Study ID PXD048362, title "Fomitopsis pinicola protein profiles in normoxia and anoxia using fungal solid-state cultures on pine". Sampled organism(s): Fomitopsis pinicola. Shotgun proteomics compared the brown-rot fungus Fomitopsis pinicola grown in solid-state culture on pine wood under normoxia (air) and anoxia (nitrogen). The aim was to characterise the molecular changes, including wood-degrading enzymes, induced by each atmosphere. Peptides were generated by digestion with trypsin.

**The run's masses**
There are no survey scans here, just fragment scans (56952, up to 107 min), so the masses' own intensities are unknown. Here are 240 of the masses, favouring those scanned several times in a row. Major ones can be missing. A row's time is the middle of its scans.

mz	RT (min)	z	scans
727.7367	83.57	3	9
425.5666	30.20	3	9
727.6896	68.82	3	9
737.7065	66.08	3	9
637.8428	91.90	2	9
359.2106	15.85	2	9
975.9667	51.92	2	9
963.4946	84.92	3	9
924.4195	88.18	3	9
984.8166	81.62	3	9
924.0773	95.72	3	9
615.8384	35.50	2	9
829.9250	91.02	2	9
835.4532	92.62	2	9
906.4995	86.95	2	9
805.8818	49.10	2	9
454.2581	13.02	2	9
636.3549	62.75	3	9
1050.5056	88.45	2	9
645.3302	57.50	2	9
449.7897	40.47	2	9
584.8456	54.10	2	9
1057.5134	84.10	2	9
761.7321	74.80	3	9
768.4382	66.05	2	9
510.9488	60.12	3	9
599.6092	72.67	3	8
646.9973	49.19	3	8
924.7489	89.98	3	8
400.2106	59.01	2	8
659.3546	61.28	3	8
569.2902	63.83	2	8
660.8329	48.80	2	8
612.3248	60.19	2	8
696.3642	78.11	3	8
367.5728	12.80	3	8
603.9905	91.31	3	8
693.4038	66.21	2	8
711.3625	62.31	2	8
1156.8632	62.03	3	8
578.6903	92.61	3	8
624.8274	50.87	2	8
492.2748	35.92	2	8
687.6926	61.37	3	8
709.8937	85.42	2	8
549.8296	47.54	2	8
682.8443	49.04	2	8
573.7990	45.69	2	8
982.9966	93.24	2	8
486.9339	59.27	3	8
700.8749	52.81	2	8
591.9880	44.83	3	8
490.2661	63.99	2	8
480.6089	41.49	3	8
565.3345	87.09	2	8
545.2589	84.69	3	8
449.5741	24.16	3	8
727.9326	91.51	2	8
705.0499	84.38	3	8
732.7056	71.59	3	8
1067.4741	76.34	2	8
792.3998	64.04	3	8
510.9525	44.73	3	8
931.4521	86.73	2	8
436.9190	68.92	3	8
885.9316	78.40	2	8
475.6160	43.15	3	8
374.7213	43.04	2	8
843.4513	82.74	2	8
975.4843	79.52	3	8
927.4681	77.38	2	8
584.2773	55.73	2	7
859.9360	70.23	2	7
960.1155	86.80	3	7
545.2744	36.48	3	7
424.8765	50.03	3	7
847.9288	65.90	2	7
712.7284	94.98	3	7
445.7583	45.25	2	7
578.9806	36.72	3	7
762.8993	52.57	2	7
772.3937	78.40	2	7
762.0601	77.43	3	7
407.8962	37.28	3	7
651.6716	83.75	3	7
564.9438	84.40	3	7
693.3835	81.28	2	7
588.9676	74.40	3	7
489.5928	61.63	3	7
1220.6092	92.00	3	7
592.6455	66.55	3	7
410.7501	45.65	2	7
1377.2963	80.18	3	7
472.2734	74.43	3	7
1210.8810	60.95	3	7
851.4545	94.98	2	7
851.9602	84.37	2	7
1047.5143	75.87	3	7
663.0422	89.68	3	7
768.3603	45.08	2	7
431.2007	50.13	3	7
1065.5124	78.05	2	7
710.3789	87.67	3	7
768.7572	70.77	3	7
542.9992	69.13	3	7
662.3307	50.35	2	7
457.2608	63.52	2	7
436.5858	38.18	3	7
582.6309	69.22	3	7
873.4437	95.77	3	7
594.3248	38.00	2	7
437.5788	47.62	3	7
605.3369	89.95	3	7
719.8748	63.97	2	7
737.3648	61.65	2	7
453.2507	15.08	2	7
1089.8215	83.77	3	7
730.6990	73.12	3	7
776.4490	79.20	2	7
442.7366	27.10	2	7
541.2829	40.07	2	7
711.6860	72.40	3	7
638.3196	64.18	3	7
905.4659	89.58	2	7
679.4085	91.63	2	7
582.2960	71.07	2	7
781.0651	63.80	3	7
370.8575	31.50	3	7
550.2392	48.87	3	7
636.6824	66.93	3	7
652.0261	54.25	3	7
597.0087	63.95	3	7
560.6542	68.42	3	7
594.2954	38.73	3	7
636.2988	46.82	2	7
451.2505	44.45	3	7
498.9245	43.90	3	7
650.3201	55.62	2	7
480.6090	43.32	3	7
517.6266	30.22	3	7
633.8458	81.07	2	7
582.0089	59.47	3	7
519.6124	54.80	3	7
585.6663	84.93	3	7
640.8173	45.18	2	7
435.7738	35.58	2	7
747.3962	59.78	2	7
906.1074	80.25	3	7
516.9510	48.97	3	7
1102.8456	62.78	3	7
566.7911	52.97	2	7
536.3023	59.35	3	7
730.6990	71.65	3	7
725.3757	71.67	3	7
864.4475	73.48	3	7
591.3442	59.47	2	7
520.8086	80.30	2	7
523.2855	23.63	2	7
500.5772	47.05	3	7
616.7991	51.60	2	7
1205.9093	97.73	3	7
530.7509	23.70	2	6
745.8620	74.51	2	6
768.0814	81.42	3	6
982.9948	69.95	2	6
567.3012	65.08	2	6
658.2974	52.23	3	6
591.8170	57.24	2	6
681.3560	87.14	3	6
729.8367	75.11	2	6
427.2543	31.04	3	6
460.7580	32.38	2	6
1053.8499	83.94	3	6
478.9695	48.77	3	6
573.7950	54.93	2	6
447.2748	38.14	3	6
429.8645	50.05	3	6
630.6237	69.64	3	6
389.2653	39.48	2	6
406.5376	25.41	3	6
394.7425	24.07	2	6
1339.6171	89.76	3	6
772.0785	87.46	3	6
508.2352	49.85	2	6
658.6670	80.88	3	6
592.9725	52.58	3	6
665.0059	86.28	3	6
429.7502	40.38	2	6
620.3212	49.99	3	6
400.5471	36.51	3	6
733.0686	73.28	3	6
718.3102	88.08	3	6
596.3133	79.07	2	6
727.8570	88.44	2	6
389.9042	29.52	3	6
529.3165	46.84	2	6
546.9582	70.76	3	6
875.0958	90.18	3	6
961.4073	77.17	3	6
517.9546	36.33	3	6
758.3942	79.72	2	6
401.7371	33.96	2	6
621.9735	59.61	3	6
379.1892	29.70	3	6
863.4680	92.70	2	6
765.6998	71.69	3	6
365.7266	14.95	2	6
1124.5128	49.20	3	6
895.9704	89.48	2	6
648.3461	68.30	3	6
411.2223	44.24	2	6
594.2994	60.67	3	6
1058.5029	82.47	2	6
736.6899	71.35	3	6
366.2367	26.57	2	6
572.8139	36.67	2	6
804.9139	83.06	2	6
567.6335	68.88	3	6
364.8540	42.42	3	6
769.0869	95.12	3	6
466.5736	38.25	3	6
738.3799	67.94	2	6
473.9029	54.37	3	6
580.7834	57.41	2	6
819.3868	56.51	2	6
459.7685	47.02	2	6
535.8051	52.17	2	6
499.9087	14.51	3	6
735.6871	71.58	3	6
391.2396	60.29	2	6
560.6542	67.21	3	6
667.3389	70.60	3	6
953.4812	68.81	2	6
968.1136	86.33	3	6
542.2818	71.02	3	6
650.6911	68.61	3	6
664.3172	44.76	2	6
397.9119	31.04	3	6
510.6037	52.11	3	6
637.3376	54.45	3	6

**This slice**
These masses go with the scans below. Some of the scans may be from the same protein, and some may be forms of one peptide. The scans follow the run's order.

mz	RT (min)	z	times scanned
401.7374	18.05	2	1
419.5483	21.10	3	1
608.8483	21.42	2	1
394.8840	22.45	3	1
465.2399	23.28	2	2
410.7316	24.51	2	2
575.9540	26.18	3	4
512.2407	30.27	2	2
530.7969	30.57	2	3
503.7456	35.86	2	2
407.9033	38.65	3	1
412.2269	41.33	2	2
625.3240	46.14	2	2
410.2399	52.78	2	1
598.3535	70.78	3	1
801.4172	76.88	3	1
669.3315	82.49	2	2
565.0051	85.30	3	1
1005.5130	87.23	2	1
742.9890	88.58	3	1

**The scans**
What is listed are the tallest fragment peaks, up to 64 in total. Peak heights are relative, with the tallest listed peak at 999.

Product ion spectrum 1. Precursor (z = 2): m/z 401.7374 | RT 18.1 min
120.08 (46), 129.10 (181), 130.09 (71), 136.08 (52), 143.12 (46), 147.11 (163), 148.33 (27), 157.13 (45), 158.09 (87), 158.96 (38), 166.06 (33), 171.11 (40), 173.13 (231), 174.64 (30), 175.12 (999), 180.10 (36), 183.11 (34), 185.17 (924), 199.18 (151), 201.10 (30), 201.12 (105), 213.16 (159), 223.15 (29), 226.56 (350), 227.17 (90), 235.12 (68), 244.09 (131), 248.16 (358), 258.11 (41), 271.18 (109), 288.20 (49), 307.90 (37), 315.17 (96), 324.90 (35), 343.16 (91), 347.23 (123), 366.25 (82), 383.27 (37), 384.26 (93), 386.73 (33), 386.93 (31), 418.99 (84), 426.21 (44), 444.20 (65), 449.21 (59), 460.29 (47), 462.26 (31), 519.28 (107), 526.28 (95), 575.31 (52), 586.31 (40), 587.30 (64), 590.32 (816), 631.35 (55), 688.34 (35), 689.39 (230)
Possible peptides: {"LVAGDVTK": 0.99}
Assigned peaks: 147.11 y1, 248.16 y2, 347.23 y3, 462.26 y4, 519.28 y5, 590.32 y6, 689.39 y7, 213.16 b2, 129.10 y1-18, 130.09 y1-17, 185.17 a2, 143.12 int VA-28, 171.11 int VA, 173.13 int VT-28, 183.11 int VT-18, 201.12 int VT, 244.09 int AGD, 343.16 int VAGD

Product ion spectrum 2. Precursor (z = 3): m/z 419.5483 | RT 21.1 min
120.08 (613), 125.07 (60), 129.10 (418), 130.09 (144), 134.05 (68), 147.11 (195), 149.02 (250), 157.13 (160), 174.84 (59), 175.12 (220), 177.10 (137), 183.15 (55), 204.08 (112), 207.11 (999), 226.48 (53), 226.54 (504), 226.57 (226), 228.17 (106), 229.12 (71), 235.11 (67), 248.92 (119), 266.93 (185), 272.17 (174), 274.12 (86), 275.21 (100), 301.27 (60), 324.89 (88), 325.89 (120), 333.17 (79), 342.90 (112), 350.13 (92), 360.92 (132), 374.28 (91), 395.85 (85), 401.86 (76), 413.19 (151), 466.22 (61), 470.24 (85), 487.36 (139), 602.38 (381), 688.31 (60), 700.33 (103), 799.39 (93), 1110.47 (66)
Possible peptides: {"LC[+57.0215]AIVTEHDAK": 0.90}
Assigned peaks: 147.11 y1, 333.17 y3, 470.24 y4, 700.33 y6, 799.39 y7, 274.12 b2, 129.10 y1-18, 130.09 y1-17

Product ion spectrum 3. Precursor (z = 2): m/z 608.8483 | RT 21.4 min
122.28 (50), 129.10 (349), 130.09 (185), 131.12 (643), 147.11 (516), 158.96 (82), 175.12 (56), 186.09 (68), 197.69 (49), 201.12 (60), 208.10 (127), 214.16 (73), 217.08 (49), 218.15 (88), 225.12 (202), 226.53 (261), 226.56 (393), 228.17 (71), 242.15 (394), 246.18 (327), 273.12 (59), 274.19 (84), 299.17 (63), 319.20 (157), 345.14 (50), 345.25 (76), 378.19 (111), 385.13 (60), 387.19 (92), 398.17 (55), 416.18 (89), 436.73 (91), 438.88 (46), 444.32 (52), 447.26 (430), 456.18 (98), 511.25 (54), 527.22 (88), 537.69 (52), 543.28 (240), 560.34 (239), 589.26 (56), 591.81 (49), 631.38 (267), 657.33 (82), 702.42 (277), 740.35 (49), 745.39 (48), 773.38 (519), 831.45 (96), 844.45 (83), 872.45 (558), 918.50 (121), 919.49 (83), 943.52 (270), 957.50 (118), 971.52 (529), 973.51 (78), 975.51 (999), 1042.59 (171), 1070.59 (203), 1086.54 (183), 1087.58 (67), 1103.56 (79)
Possible peptides: {"RGTEVTEVVVK": 0.99}
Assigned peaks: 147.11 y1, 246.18 y2, 345.25 y3, 444.32 y4, 543.28 b5, 773.38 b7, 387.19 b7(2+), 872.45 b8, 436.73 b8(2+), 971.52 b9, 1070.59 b10, 129.10 y1-18, 130.09 y1-17, 228.17 y2-18, 1042.59 y10-18, 378.19 b7-18(2+), 745.39 a7, 844.45 a8, 943.52 a9
Further peaks fit a co-eluting peptide: IQGSEAAIGATAK (2+), giving 218.15 y2, 242.15 b2, 299.17 b3, 319.20 y3, 447.26 y5, 560.34 y6, 631.38 y7, 702.42 y8, 831.45 y9, 975.51 y11

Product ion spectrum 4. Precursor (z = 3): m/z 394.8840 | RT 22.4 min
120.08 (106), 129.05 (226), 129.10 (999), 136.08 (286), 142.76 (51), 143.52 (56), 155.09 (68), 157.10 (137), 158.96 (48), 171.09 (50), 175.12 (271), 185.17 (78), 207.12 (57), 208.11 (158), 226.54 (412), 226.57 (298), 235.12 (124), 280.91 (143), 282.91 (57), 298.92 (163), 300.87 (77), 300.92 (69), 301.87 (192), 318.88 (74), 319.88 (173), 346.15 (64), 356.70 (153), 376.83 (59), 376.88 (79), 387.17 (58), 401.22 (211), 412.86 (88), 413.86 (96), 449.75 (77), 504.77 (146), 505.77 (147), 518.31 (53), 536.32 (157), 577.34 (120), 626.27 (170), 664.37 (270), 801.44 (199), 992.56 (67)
Possible peptides: {"GVQPHQTFLR": 0.99}
Assigned peaks: 175.12 y1, 536.32 y4, 664.37 y5, 801.44 y6, 401.22 y6(2+), 449.75 y7(2+), 157.10 b2, 504.77 b9(2+), 518.31 y4-18, 129.10 a2, 120.08 imm F

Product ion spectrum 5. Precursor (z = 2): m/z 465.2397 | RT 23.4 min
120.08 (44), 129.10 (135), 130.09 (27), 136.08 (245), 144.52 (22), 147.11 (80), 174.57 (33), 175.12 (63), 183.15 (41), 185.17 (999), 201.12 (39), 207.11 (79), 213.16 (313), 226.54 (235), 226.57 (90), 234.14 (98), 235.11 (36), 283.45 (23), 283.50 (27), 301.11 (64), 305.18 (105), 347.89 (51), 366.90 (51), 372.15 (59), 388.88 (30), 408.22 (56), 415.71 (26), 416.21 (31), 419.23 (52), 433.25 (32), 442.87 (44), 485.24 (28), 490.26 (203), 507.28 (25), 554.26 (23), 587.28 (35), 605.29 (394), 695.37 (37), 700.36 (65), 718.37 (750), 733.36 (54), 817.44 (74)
Possible peptides: {"SFYGGLASK": 0.65, "YAYIGTNK": 0.05, "something unlisted": 0.30}
Assigned peaks, taking the likeliest candidate: 147.11 y1, 234.14 y2, 305.18 y3, 695.37 y7, 235.11 b2, 129.10 y1-18, 130.09 y1-17, 201.12 y4-17(2+), 207.11 a2, 120.08 imm F, 136.08 imm Y

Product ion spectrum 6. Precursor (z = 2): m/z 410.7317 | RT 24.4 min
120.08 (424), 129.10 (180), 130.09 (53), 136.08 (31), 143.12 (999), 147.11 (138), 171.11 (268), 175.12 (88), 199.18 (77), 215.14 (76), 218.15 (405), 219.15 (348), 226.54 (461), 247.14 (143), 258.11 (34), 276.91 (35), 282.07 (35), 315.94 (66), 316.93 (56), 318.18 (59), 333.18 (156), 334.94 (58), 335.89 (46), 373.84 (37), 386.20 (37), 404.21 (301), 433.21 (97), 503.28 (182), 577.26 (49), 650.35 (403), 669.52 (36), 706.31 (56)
Possible peptides: {"AVFVADAK": 0.99}
Assigned peaks: 147.11 y1, 218.15 y2, 333.18 y3, 404.21 y4, 503.28 y5, 650.35 y6, 171.11 b2, 318.18 b3, 129.10 y1-18, 130.09 y1-17, 386.20 y4-18, 143.12 a2, 219.15 int VF-28, 247.14 int VF, 258.11 int ADA, 433.21 int FVAD, 120.08 imm F

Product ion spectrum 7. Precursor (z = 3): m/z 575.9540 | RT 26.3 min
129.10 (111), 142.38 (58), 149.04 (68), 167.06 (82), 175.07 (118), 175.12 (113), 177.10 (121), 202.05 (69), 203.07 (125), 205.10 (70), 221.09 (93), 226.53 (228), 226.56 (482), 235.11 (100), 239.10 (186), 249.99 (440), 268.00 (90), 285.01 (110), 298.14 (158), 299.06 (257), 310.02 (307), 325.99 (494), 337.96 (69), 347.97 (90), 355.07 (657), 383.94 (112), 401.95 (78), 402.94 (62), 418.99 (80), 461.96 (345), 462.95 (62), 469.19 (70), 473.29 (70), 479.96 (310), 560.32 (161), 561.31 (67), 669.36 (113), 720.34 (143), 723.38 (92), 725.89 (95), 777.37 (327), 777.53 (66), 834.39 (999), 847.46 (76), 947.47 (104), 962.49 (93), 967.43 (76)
Possible peptides: none found
Part of the spectrum fits: DSLGGC[+57.0215]SANLR (2+), giving 175.12 y1, 203.07 b2, 473.29 y4, 720.34 y6, 777.37 y7, 834.39 y8, 947.47 y9

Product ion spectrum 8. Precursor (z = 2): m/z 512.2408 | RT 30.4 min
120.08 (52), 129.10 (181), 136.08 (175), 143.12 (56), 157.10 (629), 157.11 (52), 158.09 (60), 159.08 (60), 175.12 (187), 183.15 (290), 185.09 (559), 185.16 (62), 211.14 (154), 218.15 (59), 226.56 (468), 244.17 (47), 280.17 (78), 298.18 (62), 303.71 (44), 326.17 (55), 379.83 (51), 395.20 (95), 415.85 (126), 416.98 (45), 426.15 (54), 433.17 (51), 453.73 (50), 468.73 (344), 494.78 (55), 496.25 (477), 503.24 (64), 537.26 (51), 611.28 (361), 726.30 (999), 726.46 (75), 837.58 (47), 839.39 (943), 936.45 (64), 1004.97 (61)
Possible peptides: {"SPLDDTGYR": 0.99}
Assigned peaks: 175.12 y1, 395.20 y3, 496.25 y4, 611.28 y5, 726.30 y6, 839.39 y7, 936.45 y8, 468.73 y8(2+), 185.09 b2, 298.18 b3, 158.09 y1-17, 280.17 b3-18, 157.10 a2, 159.08 int TG, 183.15 int PL-28, 211.14 int PL, 326.17 int PLD, 136.08 imm Y

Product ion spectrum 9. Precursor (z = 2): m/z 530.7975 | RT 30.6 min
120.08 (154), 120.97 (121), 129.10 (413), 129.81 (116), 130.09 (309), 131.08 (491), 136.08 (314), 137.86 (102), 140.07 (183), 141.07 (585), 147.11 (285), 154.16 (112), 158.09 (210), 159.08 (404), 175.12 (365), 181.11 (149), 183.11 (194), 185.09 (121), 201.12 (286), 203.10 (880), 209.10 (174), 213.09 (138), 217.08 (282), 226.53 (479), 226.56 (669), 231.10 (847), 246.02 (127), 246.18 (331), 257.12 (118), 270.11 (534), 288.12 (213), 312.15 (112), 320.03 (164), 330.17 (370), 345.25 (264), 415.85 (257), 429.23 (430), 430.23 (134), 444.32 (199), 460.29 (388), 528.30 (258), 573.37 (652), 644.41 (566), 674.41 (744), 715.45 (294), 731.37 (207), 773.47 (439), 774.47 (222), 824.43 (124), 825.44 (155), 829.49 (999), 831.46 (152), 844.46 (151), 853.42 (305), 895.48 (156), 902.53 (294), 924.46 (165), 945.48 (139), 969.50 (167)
Relative to scan 3, this peptide measures about 156.10 Da lighter. The peaks in common include scan 3's y1, y2, y3 and y4.
Possible peptides: {"GTEVTEVVVK": 0.99}
Assigned peaks: 147.11 y1, 246.18 y2, 345.25 y3, 444.32 y4, 573.37 y5, 674.41 y6, 773.47 y7, 902.53 y8, 159.08 b2, 288.12 b3, 129.10 y1-18, 130.09 y1-17, 141.07 b2-18, 270.11 b3-18, 131.08 a2, 330.17 int TEV, 429.23 int VTEV

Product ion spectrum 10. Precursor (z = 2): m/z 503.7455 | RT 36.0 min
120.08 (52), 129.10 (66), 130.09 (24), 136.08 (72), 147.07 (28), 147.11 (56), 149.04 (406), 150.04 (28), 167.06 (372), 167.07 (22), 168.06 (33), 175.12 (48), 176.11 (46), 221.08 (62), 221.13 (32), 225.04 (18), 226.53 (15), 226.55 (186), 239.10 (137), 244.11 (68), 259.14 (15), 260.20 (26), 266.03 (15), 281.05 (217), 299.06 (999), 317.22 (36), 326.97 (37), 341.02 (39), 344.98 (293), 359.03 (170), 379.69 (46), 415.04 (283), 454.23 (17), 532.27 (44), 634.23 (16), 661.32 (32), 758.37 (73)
Possible peptides: {"FTPEELDR": 0.90}
Assigned peaks: 175.12 y1, 532.27 y4, 661.32 y5, 758.37 y6, 379.69 y6(2+), 221.13 a2, 120.08 imm F

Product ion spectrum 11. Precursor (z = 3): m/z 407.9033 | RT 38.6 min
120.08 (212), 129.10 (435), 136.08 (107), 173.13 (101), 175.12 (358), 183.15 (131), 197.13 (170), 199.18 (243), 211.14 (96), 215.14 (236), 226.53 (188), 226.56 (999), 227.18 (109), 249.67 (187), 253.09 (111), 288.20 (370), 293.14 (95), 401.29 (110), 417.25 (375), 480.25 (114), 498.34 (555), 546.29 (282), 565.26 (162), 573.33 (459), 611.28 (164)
Possible peptides: {"SVHDTALPIIR": 0.99}
Assigned peaks: 175.12 y1, 288.20 y2, 401.29 y3, 498.34 y4, 249.67 y4(2+), 611.28 b6

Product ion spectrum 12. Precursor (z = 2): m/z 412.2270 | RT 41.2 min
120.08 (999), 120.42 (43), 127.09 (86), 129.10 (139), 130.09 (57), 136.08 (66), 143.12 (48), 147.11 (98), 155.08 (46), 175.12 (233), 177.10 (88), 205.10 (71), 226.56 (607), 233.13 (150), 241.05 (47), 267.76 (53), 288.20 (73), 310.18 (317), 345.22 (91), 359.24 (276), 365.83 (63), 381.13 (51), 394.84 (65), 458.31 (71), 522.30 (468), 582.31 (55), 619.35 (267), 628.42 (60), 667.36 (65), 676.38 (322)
Possible peptides: {"FGPYAIR": 0.99}
Assigned peaks: 175.12 y1, 288.20 y2, 359.24 y3, 522.30 y4, 619.35 y5, 310.18 y5(2+), 676.38 y6, 205.10 b2, 177.10 a2, 127.09 int GP-28, 155.08 int GP, 120.08 imm F, 136.08 imm Y

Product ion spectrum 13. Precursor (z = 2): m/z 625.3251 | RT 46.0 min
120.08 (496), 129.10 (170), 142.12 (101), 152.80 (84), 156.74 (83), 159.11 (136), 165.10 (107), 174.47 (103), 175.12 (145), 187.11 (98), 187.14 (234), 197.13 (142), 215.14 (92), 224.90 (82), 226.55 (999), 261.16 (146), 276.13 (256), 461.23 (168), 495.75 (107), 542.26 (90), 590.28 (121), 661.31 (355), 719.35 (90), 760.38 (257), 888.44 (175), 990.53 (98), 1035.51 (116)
Possible peptides: {"LTFQVAEAEGGK": 0.99}
Assigned peaks: 261.16 y3, 461.23 y5, 590.28 y6, 661.31 y7, 760.38 y8, 888.44 y9, 1035.51 y10, 215.14 b2, 129.10 y1-18, 187.11 y2-17, 197.13 b2-18, 187.14 a2, 276.13 int FQ, 120.08 imm F

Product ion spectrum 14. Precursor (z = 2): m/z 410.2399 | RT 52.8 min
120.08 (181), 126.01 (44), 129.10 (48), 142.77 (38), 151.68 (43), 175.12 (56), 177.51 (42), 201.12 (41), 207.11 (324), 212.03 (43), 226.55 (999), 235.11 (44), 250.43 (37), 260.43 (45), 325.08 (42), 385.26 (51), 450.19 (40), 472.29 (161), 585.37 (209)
Possible peptides: {"SFLSPLR": 0.80, "something unlisted": 0.20}
Assigned peaks: 175.12 y1, 385.26 y3, 472.29 y4, 585.37 y5, 235.11 b2, 207.11 a2, 201.12 int LS, 120.08 imm F

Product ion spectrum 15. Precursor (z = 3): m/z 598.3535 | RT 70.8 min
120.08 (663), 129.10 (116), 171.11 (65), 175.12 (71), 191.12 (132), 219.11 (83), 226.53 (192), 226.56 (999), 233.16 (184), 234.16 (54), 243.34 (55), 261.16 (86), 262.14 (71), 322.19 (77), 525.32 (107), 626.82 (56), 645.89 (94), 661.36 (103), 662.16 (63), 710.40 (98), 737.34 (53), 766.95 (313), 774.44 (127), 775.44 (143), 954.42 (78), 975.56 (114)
Possible peptides: {"FLLETRPGQILPVGPR": 0.90}
Assigned peaks: 175.12 y1, 525.32 y5, 645.89 y12(2+), 710.40 y13(2+), 766.95 y14(2+), 261.16 b2, 233.16 a2, 120.08 imm F

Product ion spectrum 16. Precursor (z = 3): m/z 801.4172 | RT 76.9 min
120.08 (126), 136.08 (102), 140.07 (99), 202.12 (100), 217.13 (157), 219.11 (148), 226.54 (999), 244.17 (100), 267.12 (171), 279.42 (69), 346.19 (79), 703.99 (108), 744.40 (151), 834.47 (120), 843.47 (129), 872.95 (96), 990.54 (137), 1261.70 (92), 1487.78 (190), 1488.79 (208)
Possible peptides: {"QTPFALEGAPEGTLFSINRPEK": 0.60, "something unlisted": 0.40}
Assigned peaks: 843.47 y7, 990.54 y8, 1261.70 y11, 1487.78 y13, 744.40 y13(2+), 872.95 y16(2+), 202.12 a2, 120.08 imm F, 1488.79 y13 13C

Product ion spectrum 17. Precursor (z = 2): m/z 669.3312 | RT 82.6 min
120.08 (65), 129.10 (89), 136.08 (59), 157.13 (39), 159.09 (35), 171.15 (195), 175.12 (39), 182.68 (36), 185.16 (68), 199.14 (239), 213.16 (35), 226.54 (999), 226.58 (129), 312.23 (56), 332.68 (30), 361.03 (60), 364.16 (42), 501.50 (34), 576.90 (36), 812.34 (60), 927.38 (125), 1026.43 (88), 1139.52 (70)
Possible peptides: {"VVLVDFDWC[+57.0215]GK": 0.99}
Assigned peaks: 364.16 y3, 812.34 y6, 927.38 y7, 1026.43 y8, 1139.52 y9, 199.14 b2, 312.23 b3, 129.10 y1-18, 171.15 a2, 120.08 imm F, 159.09 imm W

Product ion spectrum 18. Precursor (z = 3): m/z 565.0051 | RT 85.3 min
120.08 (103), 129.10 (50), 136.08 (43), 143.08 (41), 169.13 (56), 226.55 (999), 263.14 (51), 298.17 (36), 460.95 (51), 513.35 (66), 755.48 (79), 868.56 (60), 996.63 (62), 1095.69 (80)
Possible peptides: {"AAVGDAIVQLLEPIRK": 0.90}
Assigned peaks: 513.35 y4, 755.48 y6, 868.56 y7, 996.63 y8, 1095.69 y9, 143.08 b2, 129.10 y1-18

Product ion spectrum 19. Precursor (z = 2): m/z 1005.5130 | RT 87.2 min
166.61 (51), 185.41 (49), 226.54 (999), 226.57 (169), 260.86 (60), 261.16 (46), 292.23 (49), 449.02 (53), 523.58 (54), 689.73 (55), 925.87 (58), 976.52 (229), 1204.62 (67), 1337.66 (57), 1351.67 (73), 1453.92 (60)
Possible peptides: {"SSGVSIQFEVPNTGELFAK": 0.60, "something unlisted": 0.40}
Assigned peaks: 976.52 y9, 1204.62 y11, 1351.67 y12

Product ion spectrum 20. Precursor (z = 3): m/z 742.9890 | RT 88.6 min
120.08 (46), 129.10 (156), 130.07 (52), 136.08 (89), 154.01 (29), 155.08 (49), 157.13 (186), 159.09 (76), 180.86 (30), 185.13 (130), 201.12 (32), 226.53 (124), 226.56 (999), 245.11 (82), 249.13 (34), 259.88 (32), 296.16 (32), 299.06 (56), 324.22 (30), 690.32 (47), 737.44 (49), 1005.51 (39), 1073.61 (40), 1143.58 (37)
Possible peptides: no peptide assigned

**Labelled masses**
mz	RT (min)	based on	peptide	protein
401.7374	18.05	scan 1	LVAGDVTK	Protein kinase domain-containing protein (S8DKX1)
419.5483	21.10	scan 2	LC[+57.0215]AIVTEHDAK	Tyrosine--tRNA ligase (S8DYX0)
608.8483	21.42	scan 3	RGTEVTEVVVK	Protein kinase domain-containing protein (S8DKX1)
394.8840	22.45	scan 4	GVQPHQTFLR	Ribophorin II (S8FGL5)
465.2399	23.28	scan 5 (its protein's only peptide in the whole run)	SFYGGLASK (uncertain)	RabGAP/TBC (A0A165UI69), if the peptide is right (rests on one peptide)
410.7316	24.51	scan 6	AVFVADAK	Protein kinase domain-containing protein (S8DKX1)
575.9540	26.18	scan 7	no label	-
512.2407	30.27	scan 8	SPLDDTGYR	Protein kinase domain-containing protein (S8DKX1)
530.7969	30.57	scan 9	GTEVTEVVVK	Protein kinase domain-containing protein (S8DKX1)
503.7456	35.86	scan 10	FTPEELDR	Protein kinase domain-containing protein (S8DKX1)
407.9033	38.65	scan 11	SVHDTALPIIR	Exocyst complex component SEC5 (S8DWD5)
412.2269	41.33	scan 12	FGPYAIR	Arginase/deacetylase (A0A165UIU3)
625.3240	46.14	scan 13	LTFQVAEAEGGK	Ribophorin II (S8FGL5)
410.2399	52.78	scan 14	SFLSPLR (uncertain)	NAD-binding protein (S8DME1), if the peptide is right
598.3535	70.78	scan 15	FLLETRPGQILPVGPR	Exocyst complex component SEC5 (S8DWD5)
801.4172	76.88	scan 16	QTPFALEGAPEGTLFSINRPEK (uncertain)	Tyrosine--tRNA ligase (S8DYX0), if the peptide is right
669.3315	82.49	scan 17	VVLVDFDWC[+57.0215]GK	Protein kinase domain-containing protein (S8DKX1)
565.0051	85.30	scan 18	AAVGDAIVQLLEPIRK	Tyrosine--tRNA ligase (S8DYX0)
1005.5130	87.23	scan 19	SSGVSIQFEVPNTGELFAK (uncertain)	NECAP PHear domain-containing protein (S8FL39), if the peptide is right
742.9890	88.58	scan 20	no label	-

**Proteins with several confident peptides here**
- Scans 1, 3, 6, 8, 9, 10 and 17: 7 peptides of Protein kinase domain-containing protein (FOMPIDRAFT_1170595, S8DKX1, Fomitopsis schrenkii). These scans cover residues 115-122, 273-281, 362-388 and 476-486 of its 535 residues.
- Scans 2 and 18: 2 peptides of Tyrosine--tRNA ligase (FOMPIDRAFT_1151043, S8DYX0, Fomitopsis schrenkii). These scans cover residues 147-157 and 358-373 of its 448 residues. Scan 16 may belong here too.
- Scans 4 and 13: 2 peptides of Ribophorin II (FOMPIDRAFT_1030401, S8FGL5, Fomitopsis schrenkii). These scans cover residues 57-78 of its 270 residues.
- Scans 11 and 15: 2 peptides of Exocyst complex component SEC5 (FOMPIDRAFT_98227, S8DWD5, Fomitopsis schrenkii). These scans cover residues 225-240 and 332-342 of its 903 residues.